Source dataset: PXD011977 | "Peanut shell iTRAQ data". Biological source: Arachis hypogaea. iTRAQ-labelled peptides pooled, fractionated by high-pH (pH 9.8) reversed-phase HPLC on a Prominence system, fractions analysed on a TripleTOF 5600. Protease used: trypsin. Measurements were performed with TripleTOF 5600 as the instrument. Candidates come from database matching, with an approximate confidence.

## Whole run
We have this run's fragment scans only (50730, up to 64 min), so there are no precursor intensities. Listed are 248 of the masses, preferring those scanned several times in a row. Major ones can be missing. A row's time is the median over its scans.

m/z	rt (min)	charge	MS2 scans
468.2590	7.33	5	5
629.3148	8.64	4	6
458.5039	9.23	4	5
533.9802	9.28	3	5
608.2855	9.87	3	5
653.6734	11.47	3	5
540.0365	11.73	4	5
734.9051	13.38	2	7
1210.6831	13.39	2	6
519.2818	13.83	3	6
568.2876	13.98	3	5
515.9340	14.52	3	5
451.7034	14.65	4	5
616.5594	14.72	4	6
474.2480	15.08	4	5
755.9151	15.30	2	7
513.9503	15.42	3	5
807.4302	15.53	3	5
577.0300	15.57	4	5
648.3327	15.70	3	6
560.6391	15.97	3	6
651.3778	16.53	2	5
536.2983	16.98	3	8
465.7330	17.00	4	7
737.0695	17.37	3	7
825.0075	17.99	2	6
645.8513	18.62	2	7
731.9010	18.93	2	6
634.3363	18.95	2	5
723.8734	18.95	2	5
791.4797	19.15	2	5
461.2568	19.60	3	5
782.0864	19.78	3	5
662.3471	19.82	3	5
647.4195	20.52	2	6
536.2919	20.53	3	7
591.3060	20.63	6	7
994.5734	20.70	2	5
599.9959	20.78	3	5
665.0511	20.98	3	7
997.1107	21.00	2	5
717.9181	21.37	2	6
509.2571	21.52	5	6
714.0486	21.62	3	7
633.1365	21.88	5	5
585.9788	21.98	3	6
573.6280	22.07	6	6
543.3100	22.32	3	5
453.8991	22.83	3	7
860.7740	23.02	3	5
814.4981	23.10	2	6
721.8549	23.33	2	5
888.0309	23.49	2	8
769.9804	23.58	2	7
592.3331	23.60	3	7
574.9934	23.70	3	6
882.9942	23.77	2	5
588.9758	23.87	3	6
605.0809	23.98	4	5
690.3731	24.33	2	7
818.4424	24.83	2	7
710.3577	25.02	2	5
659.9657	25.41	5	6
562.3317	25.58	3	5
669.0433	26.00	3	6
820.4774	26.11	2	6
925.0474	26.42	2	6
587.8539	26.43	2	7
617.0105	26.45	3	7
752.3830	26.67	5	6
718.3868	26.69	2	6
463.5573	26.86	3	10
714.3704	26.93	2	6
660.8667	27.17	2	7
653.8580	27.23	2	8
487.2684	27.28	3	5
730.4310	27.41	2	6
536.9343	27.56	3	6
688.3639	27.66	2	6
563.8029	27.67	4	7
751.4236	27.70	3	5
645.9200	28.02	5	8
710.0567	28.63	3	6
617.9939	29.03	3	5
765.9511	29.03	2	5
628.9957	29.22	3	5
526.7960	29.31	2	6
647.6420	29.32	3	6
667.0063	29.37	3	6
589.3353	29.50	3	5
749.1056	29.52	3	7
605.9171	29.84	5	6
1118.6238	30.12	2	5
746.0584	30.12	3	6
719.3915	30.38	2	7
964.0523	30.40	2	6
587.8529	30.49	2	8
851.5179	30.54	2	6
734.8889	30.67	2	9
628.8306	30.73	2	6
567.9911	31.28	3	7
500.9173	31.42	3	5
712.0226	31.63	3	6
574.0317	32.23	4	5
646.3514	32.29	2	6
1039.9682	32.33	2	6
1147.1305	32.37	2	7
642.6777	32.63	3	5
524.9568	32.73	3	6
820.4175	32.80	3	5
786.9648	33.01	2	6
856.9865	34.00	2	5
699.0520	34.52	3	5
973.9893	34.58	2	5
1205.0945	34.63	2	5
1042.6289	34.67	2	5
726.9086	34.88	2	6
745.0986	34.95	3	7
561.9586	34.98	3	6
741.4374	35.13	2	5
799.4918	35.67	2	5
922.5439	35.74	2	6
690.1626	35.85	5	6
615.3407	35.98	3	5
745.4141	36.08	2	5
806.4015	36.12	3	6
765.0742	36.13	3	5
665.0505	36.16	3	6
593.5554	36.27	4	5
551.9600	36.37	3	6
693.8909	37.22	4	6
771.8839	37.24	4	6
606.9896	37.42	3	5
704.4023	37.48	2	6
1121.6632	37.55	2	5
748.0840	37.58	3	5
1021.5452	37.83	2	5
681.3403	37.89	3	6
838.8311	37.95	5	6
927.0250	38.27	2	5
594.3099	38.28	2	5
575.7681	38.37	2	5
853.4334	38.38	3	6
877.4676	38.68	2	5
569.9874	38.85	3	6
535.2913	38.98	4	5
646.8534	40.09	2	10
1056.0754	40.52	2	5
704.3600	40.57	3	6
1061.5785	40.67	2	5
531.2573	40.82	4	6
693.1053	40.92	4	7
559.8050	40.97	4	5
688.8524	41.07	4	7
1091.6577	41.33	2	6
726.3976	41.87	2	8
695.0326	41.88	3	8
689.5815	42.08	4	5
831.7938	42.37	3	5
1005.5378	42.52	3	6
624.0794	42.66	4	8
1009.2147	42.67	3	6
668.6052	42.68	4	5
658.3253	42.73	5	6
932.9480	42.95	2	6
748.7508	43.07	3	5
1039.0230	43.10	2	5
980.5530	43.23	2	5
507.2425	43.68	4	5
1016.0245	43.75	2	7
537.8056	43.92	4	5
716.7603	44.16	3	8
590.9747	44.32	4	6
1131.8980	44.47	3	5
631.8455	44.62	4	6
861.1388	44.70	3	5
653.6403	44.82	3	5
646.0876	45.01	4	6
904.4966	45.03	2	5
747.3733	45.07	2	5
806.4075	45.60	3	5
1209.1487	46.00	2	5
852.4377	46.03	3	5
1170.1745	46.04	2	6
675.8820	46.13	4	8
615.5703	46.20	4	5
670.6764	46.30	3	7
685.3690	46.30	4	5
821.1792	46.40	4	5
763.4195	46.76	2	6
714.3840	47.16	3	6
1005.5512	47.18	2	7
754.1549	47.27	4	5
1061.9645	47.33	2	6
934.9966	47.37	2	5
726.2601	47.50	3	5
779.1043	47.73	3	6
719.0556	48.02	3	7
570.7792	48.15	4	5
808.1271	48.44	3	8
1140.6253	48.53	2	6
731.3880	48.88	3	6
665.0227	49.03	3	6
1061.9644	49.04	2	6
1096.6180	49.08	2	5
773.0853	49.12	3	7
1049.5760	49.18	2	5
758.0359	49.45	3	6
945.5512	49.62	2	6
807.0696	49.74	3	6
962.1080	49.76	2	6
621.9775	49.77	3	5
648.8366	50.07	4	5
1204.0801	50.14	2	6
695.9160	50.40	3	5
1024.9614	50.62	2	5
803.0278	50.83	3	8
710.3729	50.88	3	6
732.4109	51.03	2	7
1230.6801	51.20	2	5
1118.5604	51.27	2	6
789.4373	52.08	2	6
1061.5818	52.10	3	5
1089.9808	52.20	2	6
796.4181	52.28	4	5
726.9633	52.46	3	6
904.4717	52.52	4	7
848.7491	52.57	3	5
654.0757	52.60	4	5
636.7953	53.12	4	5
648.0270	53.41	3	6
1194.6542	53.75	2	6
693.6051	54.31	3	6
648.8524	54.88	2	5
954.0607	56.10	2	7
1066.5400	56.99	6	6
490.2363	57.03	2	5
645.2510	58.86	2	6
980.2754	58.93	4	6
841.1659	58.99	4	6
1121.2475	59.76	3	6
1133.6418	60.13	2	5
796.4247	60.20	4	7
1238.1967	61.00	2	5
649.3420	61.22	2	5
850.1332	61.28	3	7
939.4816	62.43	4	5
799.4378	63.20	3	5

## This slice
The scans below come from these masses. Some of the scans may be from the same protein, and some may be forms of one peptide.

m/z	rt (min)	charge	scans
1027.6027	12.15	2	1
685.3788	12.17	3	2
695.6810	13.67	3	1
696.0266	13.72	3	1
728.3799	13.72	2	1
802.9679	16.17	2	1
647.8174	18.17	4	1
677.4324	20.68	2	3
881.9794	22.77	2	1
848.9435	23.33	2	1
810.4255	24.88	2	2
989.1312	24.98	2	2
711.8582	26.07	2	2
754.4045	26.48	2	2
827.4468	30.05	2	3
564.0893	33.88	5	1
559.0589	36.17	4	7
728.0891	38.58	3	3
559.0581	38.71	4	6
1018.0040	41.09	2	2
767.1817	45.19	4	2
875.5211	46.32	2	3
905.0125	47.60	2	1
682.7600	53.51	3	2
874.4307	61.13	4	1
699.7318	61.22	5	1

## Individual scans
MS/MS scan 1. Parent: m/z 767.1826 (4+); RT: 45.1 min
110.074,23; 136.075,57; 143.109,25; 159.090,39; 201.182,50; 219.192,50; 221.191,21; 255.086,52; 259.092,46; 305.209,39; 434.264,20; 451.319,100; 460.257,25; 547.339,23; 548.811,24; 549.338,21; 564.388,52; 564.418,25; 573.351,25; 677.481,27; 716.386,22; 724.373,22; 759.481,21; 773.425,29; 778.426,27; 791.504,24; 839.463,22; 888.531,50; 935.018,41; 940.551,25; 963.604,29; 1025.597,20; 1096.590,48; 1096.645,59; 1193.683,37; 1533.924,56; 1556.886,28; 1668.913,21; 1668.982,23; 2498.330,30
Ranking:
  [iTRAQ8plex]-ELVLEHAPPPPAIAEYATANLIK[iTRAQ8plex] [very high]
Peak annotations:
y1 451.319
b7 1096.645
imm(Y) 136.075
b5 888.531
b15^2+ 935.018
cleaved tag 305.209
b8 1193.683
y6 963.604
y3 677.481
int. PPPPA 460.257
b7^2+ 548.811
b13 1668.982
b2 547.339
b4 759.481
b6 1025.597

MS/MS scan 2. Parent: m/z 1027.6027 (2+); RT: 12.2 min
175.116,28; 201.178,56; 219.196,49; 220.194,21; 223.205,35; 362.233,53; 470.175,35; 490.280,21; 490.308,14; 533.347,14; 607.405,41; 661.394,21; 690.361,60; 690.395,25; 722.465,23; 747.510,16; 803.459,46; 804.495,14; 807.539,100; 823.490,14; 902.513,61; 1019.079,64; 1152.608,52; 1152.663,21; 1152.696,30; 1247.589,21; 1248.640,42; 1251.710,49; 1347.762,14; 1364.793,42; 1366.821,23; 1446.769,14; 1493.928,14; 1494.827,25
Ranking:
  [iTRAQ8plex]-GQAELVETDSLK[iTRAQ8plex]R [very high]
Peak annotations:
y4 807.539
parent-17^2+ 1019.079
b6 902.513
b4 690.361
b1 362.233
y8 1251.710
b5 803.459
y9 1364.793
y2 607.405
y1 175.116
b2 490.280
y7 1152.663
y9-17 1347.762

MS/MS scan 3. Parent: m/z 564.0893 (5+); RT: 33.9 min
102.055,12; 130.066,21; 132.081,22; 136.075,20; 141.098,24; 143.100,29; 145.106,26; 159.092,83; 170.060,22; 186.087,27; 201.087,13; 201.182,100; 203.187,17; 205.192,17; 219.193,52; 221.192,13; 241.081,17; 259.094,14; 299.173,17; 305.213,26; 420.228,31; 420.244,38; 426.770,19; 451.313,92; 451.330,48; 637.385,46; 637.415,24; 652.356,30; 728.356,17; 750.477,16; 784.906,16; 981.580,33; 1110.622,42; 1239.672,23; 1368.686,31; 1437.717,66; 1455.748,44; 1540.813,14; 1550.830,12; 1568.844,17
Ranking: none found

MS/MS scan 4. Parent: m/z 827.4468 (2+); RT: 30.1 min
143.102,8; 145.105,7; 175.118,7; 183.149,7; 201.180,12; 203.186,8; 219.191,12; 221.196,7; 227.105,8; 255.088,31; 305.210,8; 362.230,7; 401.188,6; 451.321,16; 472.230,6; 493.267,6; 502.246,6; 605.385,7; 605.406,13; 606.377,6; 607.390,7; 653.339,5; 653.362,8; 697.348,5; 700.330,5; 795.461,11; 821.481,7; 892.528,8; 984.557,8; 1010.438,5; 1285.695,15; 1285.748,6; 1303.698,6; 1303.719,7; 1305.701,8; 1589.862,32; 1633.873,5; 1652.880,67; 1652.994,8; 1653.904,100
Ranking:
  [iTRAQ8plex]-GMIGM[Oxidation]VSIGDVVR [high]
  [iTRAQ8plex]-GM[Oxidation]IGMVSIGDVVR [very low]
These differ only in where the modification sits.
Peak annotations under the best match:
parent 1653.904
b1 362.230
y1 175.118
b2 493.267

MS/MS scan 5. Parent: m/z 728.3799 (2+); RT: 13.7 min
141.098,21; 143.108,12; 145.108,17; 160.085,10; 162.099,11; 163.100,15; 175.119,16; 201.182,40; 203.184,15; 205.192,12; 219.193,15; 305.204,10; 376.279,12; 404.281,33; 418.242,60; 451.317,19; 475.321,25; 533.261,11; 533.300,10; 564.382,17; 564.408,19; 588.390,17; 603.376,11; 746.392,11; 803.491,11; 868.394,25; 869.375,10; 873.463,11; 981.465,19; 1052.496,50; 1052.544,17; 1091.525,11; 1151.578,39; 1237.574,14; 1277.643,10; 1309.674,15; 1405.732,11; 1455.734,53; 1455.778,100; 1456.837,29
Ranking:
  [iTRAQ8plex]-VAIGYDDGSVR [very high]
Peak annotations:
parent 1455.778
y4 418.242
y10 1052.496
b1 404.281
b2 475.321
y8 868.394
y9 981.465
y1 175.119
a1 376.279
y5 533.261

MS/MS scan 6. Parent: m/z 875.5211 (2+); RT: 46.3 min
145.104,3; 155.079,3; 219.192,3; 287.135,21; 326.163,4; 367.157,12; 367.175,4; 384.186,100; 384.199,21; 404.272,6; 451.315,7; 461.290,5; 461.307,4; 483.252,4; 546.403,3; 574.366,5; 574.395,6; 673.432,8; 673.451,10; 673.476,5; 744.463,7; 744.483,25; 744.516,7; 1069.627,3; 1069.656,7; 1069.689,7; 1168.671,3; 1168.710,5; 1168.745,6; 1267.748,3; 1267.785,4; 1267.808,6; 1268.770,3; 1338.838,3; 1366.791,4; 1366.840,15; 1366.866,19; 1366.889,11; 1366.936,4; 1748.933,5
Ranking:
  [iTRAQ8plex]-VGLVAPIDVVVPPGN [very high]
Peak annotations:
y4 384.186
b5 744.483
y3 287.135
b11 1366.866
y4-17 367.157
b4 673.451
b8 1069.656
b3 574.395
b9 1168.710
b2 461.307
b10 1267.785
y5 483.252
int. PG 155.079

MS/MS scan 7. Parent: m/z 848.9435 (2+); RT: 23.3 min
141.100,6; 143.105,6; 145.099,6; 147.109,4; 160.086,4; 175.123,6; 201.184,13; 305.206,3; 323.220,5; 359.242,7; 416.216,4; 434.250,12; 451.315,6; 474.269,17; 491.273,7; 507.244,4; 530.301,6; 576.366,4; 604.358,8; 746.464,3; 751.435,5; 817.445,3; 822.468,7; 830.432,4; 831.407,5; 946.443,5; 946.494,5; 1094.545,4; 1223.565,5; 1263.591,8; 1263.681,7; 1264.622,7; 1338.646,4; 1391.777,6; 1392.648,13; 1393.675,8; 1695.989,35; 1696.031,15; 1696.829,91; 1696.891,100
Ranking:
  [iTRAQ8plex]-EGIFASGAADDAIR [very high]
Peak annotations:
y4 474.269
b1 434.250
b3 604.358
b2 491.273
y3 359.242
b5 822.468
b4 751.435
y10 946.443
a3 576.366
b11 1338.646

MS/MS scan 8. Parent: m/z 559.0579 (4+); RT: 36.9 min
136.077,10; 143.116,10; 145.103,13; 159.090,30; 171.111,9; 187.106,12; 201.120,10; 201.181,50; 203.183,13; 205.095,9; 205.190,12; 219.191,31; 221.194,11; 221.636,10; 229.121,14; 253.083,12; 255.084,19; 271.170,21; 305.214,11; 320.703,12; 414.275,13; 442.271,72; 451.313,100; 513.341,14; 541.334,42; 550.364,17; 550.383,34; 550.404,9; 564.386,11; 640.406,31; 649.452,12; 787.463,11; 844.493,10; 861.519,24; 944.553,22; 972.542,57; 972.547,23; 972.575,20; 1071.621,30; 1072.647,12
Ranking:
  [iTRAQ8plex]-HVVFGQVVEGM[Oxidation]DVVREI [low]
Peak annotations:
b1 442.271
b2 541.334
b3 640.406
b7 1071.621
b6 972.547
a6 944.553
b2^2+ 271.170
a2 513.341
a1 414.275
b3^2+ 320.703
b4 787.463
b1^2+ 221.636
b5 844.493

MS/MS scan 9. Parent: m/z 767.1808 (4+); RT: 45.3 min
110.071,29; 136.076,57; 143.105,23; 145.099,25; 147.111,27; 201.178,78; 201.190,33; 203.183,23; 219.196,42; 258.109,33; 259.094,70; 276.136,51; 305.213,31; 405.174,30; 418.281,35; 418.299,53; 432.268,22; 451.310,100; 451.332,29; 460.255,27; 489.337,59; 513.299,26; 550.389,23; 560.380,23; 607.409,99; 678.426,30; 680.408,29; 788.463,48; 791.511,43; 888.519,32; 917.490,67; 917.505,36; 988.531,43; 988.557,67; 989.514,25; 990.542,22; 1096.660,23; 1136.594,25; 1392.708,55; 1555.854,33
Ranking:
  [iTRAQ8plex]-ELVLEHAPPPPAIAEYATANLIK[iTRAQ8plex] [low]
Peak annotations:
y1 451.310
imm(Y) 136.076
b12 1555.854
b5 888.519
cleaved tag 305.213
imm(H) 110.071
b6^2+ 513.299
Probably co-isolated: [iTRAQ8plex]-LAANNEAFQEIIAGVK[iTRAQ8plex]/3 at m/z 766.10, with b2 489.337, y2 550.389, y3 607.409, b6 917.505, b7 988.531, b10 1392.708

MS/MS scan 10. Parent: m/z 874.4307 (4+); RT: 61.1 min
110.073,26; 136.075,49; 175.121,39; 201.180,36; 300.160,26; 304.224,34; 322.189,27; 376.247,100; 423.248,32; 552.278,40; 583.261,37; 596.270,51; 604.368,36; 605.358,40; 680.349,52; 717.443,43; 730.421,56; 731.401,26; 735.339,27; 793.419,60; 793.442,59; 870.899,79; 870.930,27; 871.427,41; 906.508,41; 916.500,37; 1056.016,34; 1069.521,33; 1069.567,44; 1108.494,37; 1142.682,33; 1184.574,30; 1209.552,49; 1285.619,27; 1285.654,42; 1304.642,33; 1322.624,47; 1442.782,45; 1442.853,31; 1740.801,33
Ranking:
  [iTRAQ8plex]-HDDSPDHTIFVGDLAADVTDYLLQETFR [very high]
Peak annotations:
b13^2+ 870.899
y6 793.419
y5 680.349
b8-18^2+ 596.270
imm(Y) 136.075
b8 1209.552
b9 1322.624
y8 1069.567
y10 1285.654
y7 906.508
y4 552.278
y1 175.121
b7 1108.494
b17^2+ 1056.016
b9-18 1304.642
b13 1740.801
y9 1184.574
b10^2+ 735.339
y2 322.189
imm(H) 110.073

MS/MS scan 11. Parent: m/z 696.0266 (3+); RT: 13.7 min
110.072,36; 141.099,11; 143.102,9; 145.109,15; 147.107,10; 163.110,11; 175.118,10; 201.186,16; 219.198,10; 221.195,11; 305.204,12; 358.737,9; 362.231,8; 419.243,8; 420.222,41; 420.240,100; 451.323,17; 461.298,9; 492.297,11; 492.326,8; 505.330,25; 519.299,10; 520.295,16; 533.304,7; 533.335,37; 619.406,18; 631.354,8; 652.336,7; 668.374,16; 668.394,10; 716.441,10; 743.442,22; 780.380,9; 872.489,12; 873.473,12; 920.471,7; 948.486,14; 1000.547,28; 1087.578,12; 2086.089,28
Ranking:
  [iTRAQ8plex]-DVC[Carbamidomethyl]TPAHQELALEAAR picked at isotope +1 [very high]
Peak annotations:
b1 420.240
imm(H) 110.072
y9 1000.547
y7 743.442
b6 948.486
y8 872.489
y1 175.118
b2 519.299
b4 780.380
b14^2+ 920.471

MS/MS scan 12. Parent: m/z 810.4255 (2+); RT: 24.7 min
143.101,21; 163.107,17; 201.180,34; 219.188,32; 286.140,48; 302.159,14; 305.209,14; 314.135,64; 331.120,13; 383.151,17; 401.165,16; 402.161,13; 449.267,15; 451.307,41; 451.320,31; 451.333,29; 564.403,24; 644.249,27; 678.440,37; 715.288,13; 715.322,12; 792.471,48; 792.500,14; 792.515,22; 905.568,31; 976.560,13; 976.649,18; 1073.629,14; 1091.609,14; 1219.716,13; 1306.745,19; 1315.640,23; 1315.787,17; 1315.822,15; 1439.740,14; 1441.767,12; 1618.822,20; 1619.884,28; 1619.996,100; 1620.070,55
Ranking:
  [Acetyl]-GDVSQDALNNLK[iTRAQ8plex] [very high]
Peak annotations:
b3 314.135
a3 286.140
y3 678.440
y5 905.568
y1 451.320
b6 644.249
y2 564.403
y9 1306.745
b4-18 383.151
b4 401.165
y4 792.500
y7-18 1073.629
b7 715.288
int. SQDA 402.161
y8 1219.716

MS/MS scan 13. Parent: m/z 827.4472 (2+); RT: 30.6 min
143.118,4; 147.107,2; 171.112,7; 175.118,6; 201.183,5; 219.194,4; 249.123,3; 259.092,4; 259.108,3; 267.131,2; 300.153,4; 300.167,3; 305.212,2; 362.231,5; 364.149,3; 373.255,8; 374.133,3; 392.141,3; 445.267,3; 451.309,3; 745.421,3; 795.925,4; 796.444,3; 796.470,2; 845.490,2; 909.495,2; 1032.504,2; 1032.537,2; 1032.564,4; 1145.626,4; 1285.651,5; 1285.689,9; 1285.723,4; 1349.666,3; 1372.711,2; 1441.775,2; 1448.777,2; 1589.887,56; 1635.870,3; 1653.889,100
Ranking:
  [iTRAQ8plex]-GM[Oxidation]IGMVSIGDVVR [high]
Peak annotations:
parent 1653.889
y3 373.255
y1 175.118
b1 362.231
y10 1032.564
y11 1145.626
b2-64 445.267
y7 745.421
b6-64 845.490
b6 909.495
cleaved tag 305.212

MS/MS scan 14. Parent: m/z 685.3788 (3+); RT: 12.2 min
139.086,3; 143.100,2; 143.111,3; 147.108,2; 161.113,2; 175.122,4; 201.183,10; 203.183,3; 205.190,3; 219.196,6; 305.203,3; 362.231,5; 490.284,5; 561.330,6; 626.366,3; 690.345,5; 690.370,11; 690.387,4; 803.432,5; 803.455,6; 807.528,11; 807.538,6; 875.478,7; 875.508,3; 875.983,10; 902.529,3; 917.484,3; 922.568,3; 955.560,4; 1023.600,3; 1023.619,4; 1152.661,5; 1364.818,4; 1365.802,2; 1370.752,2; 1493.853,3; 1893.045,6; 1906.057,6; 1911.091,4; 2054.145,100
Same neutral mass as scan 2, in a different charge state and at about the same time. The peaks in common include scan 2's b2, b4, b5, b6, y1, y4, y7 and y9.
Ranking:
  [iTRAQ8plex]-GQAELVETDSLK[iTRAQ8plex]R [very high]
Peak annotations:
b4 690.370
b3 561.330
y4 807.538
b5 803.455
b1 362.231
b2 490.284
y7 1152.661
y9 1364.818
y6 1023.619
y1 175.122
b6 902.529
y10 1493.853
y5 922.568
y8^2+ 626.366

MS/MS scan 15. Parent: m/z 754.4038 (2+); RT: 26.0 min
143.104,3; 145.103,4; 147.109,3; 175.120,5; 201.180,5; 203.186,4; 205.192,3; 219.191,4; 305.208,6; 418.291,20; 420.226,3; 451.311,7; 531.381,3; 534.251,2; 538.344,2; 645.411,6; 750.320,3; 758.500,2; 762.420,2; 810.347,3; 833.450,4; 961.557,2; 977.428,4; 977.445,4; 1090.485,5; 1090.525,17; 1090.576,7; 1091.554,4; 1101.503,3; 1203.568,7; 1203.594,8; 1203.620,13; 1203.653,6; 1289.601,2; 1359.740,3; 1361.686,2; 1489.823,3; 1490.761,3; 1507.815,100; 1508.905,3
Ranking:
  [iTRAQ8plex]-IINISENMNR [very high]
Peak annotations:
parent 1507.815
b1 418.291
y9 1090.525
b3 645.411
y1 175.120
y8 977.445
b2 531.381
y6 750.320
b4 758.500
y4 534.251

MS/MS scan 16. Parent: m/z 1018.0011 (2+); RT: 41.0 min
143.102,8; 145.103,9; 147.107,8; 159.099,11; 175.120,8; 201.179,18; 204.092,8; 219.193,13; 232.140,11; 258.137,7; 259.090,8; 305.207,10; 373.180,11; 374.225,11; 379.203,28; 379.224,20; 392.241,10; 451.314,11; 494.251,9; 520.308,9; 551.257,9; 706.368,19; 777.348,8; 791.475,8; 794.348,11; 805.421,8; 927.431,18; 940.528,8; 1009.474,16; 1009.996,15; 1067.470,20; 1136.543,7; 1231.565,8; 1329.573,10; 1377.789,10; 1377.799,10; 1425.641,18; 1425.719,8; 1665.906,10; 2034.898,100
Ranking:
  [iTRAQ8plex]-SQGEVYSWGWGDFGR [very high]
Peak annotations:
y3 379.203
y9 1067.470
b4 706.368
parent-17^2+ 1009.474
y7 794.348
y2 232.140
b1 392.241
y5 551.257
b2 520.308
b5 805.421
y1 175.120

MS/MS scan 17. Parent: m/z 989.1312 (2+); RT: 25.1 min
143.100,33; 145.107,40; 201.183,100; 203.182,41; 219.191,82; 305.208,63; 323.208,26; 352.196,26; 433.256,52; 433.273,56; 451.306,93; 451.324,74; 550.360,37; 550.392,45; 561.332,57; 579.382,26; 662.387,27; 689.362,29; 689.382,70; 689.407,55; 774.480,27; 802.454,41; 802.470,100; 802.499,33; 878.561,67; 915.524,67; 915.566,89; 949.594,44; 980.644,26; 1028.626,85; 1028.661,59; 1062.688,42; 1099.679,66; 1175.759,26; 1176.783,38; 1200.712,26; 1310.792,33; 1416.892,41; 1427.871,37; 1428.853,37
Ranking:
  [iTRAQ8plex]-QQQILLATQVVK[iTRAQ8plex] [very high]
Peak annotations:
b4 802.470
b5 915.566
b6 1028.626
y1 451.324
b3 689.382
y5 878.561
b7 1099.679
b2 561.332
b1 433.273
y2 550.392
y6 949.594
y7 1062.688
y10 1416.892
b10 1427.871
b9-18 1310.792
a4 774.480
b8 1200.712
y8-18^2+ 579.382
y8 1175.759

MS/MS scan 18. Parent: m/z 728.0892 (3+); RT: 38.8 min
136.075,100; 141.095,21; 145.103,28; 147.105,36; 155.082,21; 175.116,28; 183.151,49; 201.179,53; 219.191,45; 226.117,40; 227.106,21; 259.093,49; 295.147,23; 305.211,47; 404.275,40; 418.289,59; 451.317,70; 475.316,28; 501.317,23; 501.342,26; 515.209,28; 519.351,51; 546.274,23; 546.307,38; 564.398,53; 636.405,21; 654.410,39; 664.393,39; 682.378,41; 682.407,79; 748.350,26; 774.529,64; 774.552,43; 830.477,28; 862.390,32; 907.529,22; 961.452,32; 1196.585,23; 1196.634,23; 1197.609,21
Ranking:
  [iTRAQ8plex]-ITYPQSSDVIPLLK[iTRAQ8plex] [very high]
Peak annotations:
imm(Y) 136.075
b3 682.407
y1 451.317
y4 774.529
b1 418.289
y2 564.398
b2 519.351
cleaved tag 305.211
b3-18 664.393
a3 654.410
int. PQSSD 515.209
b2-18 501.342
b5 907.529

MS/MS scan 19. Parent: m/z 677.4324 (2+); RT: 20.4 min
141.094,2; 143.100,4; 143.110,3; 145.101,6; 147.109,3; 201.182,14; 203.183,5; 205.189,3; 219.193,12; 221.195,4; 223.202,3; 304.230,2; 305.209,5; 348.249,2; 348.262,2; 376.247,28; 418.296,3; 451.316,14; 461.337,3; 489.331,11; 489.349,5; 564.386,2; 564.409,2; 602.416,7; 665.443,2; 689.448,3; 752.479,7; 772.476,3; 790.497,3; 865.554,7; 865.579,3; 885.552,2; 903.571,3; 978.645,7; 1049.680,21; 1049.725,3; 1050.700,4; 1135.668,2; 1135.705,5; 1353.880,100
Ranking:
  [iTRAQ8plex]-AILSTIK[iTRAQ8plex] [very high]
Peak annotations:
parent 1353.880
b1 376.247
y1 451.316
b2 489.331
y6 978.645
y5 865.554
b3 602.416
y4 752.479
cleaved tag 305.209
b5 790.497
b6 903.571
a2 461.337
b4 689.448
b5-18 772.476
y3 665.443
a1 348.249

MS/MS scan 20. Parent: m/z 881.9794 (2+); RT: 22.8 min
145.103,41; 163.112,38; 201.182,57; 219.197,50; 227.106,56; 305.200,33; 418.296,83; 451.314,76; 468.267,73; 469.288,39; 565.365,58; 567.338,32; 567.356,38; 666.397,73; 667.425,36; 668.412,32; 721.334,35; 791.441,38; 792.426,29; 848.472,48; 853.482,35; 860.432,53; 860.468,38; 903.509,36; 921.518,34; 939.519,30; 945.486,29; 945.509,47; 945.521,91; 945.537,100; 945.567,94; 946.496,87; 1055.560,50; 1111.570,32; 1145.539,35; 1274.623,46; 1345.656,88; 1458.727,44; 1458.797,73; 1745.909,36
Ranking:
  [iTRAQ8plex]-IAEVADTSTPEGLR [low]
Peak annotations:
y13 1345.656
b1 418.296
y12 1274.623
b6 903.509

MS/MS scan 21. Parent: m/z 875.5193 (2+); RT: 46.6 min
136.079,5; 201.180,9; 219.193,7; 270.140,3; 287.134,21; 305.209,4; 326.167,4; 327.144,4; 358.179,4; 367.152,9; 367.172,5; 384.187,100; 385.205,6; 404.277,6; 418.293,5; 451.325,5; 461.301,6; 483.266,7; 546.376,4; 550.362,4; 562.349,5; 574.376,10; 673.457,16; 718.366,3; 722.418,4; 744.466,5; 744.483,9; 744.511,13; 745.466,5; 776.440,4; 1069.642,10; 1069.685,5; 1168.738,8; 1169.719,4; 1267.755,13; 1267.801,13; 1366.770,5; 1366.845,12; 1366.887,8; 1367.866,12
Same precursor as scan 6 and at about the same time. The peaks in common include that scan's b2, b4, b5, b8, b10, b11, y3 and y4.
Ranking:
  [iTRAQ8plex]-VGLVAPIDVVVPPGN [very high]
Peak annotations:
y4 384.187
y3 287.134
b4 673.457
b10 1267.801
b11 1366.845
b8 1069.642
b3 574.376
b5 744.483
b9 1168.738
y5 483.266
b2 461.301
b1 404.277
cleaved tag 305.209
int. PID 326.167

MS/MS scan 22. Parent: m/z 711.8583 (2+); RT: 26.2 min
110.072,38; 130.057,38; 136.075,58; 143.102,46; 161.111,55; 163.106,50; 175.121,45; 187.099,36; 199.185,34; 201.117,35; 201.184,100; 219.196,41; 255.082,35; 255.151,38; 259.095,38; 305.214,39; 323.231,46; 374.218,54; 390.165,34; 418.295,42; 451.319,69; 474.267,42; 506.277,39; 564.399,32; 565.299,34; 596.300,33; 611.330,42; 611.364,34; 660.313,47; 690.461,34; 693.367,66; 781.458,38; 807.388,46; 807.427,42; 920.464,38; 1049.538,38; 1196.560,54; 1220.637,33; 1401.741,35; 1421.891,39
Ranking:
  IIM[Oxidation]ELFADTTPR [low]
Peak annotations:
b3 374.218
y10 1196.560
y7 807.388
y1 175.121
y4 474.267
y9 1049.538

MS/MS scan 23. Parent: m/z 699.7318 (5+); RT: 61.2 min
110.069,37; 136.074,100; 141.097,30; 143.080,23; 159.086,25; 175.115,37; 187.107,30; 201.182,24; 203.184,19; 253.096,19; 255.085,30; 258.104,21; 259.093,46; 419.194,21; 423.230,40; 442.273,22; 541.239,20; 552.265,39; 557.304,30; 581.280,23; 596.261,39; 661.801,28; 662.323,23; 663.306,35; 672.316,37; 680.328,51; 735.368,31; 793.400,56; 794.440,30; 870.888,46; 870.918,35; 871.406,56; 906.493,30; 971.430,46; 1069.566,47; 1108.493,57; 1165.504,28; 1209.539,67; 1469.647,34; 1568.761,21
Same neutral mass as scan 10, at another charge and at about the same time. Recurring here: that scan's b7, b8, b13^2+, y7 and y8.
Ranking:
  [iTRAQ8plex]-HDDSPDHTIFVGDLAADVTDYLLQETFR [high]
Peak annotations:
imm(Y) 136.074
b8 1209.539
b7 1108.493
y5 680.328
y8 1069.566
b6 971.430
y3 423.230
b8-18^2+ 596.261
imm(H) 110.069
b3 672.316
b13^2+ 870.918
y5-17 663.306
y7 906.493
b2 557.304
y5-18 662.323
int. AA 143.080
b1 442.273
int. FVGD 419.194
b11 1568.761

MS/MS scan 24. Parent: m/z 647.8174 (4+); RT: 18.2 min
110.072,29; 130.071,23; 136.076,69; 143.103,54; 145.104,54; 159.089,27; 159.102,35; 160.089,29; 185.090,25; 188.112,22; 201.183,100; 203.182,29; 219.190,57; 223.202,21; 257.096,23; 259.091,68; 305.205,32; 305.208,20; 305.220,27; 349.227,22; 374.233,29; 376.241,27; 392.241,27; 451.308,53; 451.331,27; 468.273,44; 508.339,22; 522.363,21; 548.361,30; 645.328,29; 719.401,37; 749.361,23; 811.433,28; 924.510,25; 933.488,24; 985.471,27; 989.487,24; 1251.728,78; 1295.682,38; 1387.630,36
Ranking:
  [iTRAQ8plex]-SNQDGSEEWGYVEVRPK[iTRAQ8plex] [high]
Peak annotations:
y8 1251.728
imm(Y) 136.076
y1 451.308
y9^2+ 719.401
y2 548.361
imm(W) 159.089
b1 392.241
b4 749.361
cleaved tag 305.208

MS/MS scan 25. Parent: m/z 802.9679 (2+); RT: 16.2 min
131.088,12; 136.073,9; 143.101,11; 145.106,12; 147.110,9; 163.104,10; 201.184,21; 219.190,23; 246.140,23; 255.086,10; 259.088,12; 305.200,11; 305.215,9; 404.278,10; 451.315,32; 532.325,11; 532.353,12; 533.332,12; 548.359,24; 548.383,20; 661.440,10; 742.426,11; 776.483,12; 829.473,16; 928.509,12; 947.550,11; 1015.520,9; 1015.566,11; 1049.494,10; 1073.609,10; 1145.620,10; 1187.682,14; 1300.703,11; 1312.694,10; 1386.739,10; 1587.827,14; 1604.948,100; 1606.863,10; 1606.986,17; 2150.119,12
Ranking:
  [iTRAQ8plex]-INPEAPLDK[iTRAQ8plex] [low]
  [iTRAQ8plex]-LNPEAPLDK[iTRAQ8plex] [very low]
Leucine and isoleucine cannot be told apart here.
Peak annotations under the best match:
parent 1604.948
y1 451.315
b5 829.473
y4 776.483
y7 1073.609
cleaved tag 305.215

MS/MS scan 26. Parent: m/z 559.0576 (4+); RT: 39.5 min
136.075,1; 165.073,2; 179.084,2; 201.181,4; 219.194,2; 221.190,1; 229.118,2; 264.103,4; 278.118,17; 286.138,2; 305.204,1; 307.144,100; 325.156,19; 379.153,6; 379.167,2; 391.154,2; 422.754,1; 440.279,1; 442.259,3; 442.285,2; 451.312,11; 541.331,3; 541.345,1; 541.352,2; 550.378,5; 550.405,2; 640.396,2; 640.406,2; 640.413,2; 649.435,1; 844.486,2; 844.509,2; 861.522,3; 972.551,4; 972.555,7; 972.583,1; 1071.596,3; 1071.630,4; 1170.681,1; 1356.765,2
Ranking:
  [iTRAQ8plex]-HVVFGQVVEGM[Oxidation]DVVREI [moderate]
Peak annotations:
b6 972.555
b7 1071.630
b3 640.406
b5 844.509
b10 1356.765
b8 1170.681
b2 541.345
b5^2+ 422.754

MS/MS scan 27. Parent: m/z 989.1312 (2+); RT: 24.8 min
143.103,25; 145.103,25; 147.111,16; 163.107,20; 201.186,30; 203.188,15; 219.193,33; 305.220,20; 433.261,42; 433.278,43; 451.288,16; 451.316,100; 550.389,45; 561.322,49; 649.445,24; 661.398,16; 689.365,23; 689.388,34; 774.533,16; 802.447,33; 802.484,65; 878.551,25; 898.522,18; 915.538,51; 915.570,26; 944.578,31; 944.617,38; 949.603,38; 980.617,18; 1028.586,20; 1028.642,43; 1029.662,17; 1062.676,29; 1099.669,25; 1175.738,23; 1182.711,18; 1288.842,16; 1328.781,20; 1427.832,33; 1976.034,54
The same precursor as scan 17 and at about the same time. The peaks in common include that scan's b5, b6, b7, y1, y2, y5, y6 and y7.
Ranking:
  [iTRAQ8plex]-QQQILLATQVVK[iTRAQ8plex] [very high]
Peak annotations:
y1 451.316
b4 802.484
b2 561.322
y2 550.389
b6 1028.642
b1 433.278
y6 949.603
b3 689.388
b10 1427.832
y7 1062.676
b5 915.570
b7 1099.669
y5 878.551
y3 649.445
b9 1328.781
b8-18 1182.711
parent-17^2+ 980.617
b5-17 898.522
a3 661.398
y9 1288.842

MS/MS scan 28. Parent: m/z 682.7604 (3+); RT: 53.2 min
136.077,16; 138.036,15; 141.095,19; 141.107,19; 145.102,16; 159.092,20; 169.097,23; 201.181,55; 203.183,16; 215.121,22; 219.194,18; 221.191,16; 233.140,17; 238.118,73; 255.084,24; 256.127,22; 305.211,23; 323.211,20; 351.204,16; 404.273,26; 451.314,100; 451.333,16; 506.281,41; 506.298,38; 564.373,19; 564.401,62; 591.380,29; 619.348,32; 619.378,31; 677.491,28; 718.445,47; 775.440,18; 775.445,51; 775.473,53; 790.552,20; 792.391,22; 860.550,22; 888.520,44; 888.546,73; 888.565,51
Ranking:
  [iTRAQ8plex]-SNIVGLPASLLLLK[iTRAQ8plex] [very high]
Peak annotations:
y1 451.314
b6 888.546
y2 564.401
b5 775.473
b4 718.445
b2 506.281
b3 619.378
a3 591.380
y3 677.491
a6 860.550

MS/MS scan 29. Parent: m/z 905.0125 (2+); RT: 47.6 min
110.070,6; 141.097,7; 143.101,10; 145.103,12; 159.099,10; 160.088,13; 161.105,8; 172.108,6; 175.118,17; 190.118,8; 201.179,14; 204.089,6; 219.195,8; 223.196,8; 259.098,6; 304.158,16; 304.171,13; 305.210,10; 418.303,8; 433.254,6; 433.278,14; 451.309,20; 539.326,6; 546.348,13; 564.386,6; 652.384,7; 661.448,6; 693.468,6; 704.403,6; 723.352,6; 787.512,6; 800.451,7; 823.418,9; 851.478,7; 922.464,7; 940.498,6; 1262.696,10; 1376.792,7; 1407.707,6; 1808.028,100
Ranking:
  [iTRAQ8plex]-QIIQVVQYLDER picked at isotope +1 [very high]
Peak annotations:
parent 1808.028
y1 175.118
y2 304.158
b1 433.278
b2 546.348
y10 1262.696
y7 922.464
b4 787.512

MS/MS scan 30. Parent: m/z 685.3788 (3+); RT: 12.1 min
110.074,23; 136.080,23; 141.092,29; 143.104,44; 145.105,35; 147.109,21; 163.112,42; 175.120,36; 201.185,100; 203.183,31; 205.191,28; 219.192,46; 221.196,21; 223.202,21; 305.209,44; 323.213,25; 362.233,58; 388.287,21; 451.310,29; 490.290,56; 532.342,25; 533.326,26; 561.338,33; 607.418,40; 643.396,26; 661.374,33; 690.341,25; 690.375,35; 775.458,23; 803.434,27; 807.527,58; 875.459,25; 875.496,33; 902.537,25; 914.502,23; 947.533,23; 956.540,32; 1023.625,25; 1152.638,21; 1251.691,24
Same precursor as scan 14 and at about the same time. Shared peaks include that scan's b2, b3, b4, b6, y1, y4, y6 and y7.
Ranking:
  [iTRAQ8plex]-GQAELVETDSLK[iTRAQ8plex]R [very high]
Peak annotations:
b1 362.233
y4 807.527
b2 490.290
y2 607.418
y1 175.120
b4 690.375
b3 561.338
a3 533.326
b6 902.537
y6 1023.625
y7 1152.638

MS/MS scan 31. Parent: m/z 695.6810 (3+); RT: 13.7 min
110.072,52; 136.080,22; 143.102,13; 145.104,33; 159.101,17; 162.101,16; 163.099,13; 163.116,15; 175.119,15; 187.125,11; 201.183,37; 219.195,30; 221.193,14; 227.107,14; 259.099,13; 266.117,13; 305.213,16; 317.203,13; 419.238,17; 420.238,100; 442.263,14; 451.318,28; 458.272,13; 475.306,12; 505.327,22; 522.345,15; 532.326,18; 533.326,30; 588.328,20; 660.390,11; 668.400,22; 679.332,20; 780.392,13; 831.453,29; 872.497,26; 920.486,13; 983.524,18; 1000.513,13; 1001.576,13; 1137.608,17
Ranking:
  [iTRAQ8plex]-DVC[Carbamidomethyl]TPAHQELALEAAR [high]
Peak annotations:
b1 420.238
imm(H) 110.072
y8 872.497
b3 679.332
y9-17 983.524
y3^2+ 159.101
y10 1137.608
cleaved tag 305.213
y1 175.119
b4 780.392

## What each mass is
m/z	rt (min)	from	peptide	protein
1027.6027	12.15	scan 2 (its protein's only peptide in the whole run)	[iTRAQ8plex]-GQAELVETDSLK[iTRAQ8plex]R	HP domain-containing protein (A0A445DHP5) (rests on one peptide)
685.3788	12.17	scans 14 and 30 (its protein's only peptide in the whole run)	[iTRAQ8plex]-GQAELVETDSLK[iTRAQ8plex]R	HP domain-containing protein (A0A445DHP5) (rests on one peptide)
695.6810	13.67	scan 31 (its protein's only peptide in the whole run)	[iTRAQ8plex]-DVC[Carbamidomethyl]TPAHQELALEAAR	Fibronectin type III-like domain-containing protein (A0A444ZFA5) (rests on one peptide)
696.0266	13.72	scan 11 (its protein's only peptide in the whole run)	[iTRAQ8plex]-DVC[Carbamidomethyl]TPAHQELALEAAR picked at isotope +1	Fibronectin type III-like domain-containing protein (A0A444ZFA5) (rests on one peptide)
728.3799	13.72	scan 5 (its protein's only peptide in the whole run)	[iTRAQ8plex]-VAIGYDDGSVR	Uncharacterized protein (A0A444YW57) (rests on one peptide)
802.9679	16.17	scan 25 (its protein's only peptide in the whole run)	[iTRAQ8plex]-INPEAPLDK[iTRAQ8plex] (I or L uncertain)	Alcohol dehydrogenase 1 (A0A445CAE3) (rests on one peptide)
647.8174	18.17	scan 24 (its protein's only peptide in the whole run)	[iTRAQ8plex]-SNQDGSEEWGYVEVRPK[iTRAQ8plex]	Carboxypeptidase (A0A445E4U9) (rests on one peptide)
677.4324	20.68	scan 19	[iTRAQ8plex]-AILSTIK[iTRAQ8plex]	atp1
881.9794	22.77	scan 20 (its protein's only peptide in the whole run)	[iTRAQ8plex]-IAEVADTSTPEGLR (uncertain)	Uncharacterized protein (A0A444YKE7), if the peptide is right (rests on one peptide)
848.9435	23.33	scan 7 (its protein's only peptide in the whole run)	[iTRAQ8plex]-EGIFASGAADDAIR	Probable cytosolic iron-sulfur protein assembly protein CIAO1 homolog (A0A445CQL3) (rests on one peptide)
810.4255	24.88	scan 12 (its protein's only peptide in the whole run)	[Acetyl]-GDVSQDALNNLK[iTRAQ8plex]	CRAL-TRIO domain-containing protein (A0A444ZDA0) (rests on one peptide)
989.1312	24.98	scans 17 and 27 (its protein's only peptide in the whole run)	[iTRAQ8plex]-QQQILLATQVVK[iTRAQ8plex]	T-complex protein 1 subunit epsilon (A0A444X0C6) (rests on one peptide)
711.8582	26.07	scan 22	IIM[Oxidation]ELFADTTPR (only a guess)	Peptidyl-prolyl cis-trans isomerase (A0A444XS96), if the peptide is right
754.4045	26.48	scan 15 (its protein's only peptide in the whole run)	[iTRAQ8plex]-IINISENMNR	CBM20 domain-containing protein (A0A445AKG0) (rests on one peptide)
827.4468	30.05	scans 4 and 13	[iTRAQ8plex]-GM[Oxidation]IGMVSIGDVVR	CBS domain-containing protein (A0A444YBV0)
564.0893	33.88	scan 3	unlabelled	-
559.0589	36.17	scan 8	[iTRAQ8plex]-HVVFGQVVEGM[Oxidation]DVVREI (uncertain)	a variant or close relative of Peptidyl-prolyl cis-trans isomerase (A0A444XS96), if the peptide is right
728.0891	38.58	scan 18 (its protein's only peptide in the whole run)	[iTRAQ8plex]-ITYPQSSDVIPLLK[iTRAQ8plex]	SMC hinge domain-containing protein (A0A445C4G7) (rests on one peptide)
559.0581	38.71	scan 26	[iTRAQ8plex]-HVVFGQVVEGM[Oxidation]DVVREI (uncertain)	a variant or close relative of Peptidyl-prolyl cis-trans isomerase (A0A444XS96), if the peptide is right
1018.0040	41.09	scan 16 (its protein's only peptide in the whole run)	[iTRAQ8plex]-SQGEVYSWGWGDFGR	RCC1-like domain-containing protein (A0A445C178) (rests on one peptide)
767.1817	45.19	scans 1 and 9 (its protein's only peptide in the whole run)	[iTRAQ8plex]-ELVLEHAPPPPAIAEYATANLIK[iTRAQ8plex]	General transcription factor IIH subunit (A0A445B2G1) (rests on one peptide)
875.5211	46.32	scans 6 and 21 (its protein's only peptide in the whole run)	[iTRAQ8plex]-VGLVAPIDVVVPPGN	60S acidic ribosomal protein P0 (A0A444YD77) (rests on one peptide)
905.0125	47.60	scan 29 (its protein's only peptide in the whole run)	[iTRAQ8plex]-QIIQVVQYLDER picked at isotope +1	SMC hinge domain-containing protein (A0A445C4G7) (rests on one peptide)
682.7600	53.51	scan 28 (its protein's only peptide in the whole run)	[iTRAQ8plex]-SNIVGLPASLLLLK[iTRAQ8plex]	Uncharacterized protein (A0A444YI88) (rests on one peptide)
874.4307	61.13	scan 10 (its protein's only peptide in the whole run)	[iTRAQ8plex]-HDDSPDHTIFVGDLAADVTDYLLQETFR	RRM domain-containing protein (A0A444ZCM0) (rests on one peptide)
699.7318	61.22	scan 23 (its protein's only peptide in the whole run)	[iTRAQ8plex]-HDDSPDHTIFVGDLAADVTDYLLQETFR	RRM domain-containing protein (A0A444ZCM0) (rests on one peptide)

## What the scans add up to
- Scans 18 and 29: 2 peptides of SMC hinge domain-containing protein (Ahy_A07g031603, A0A445C4G7). These scans cover residues 180-191 and 573-586 of its 2179 residues.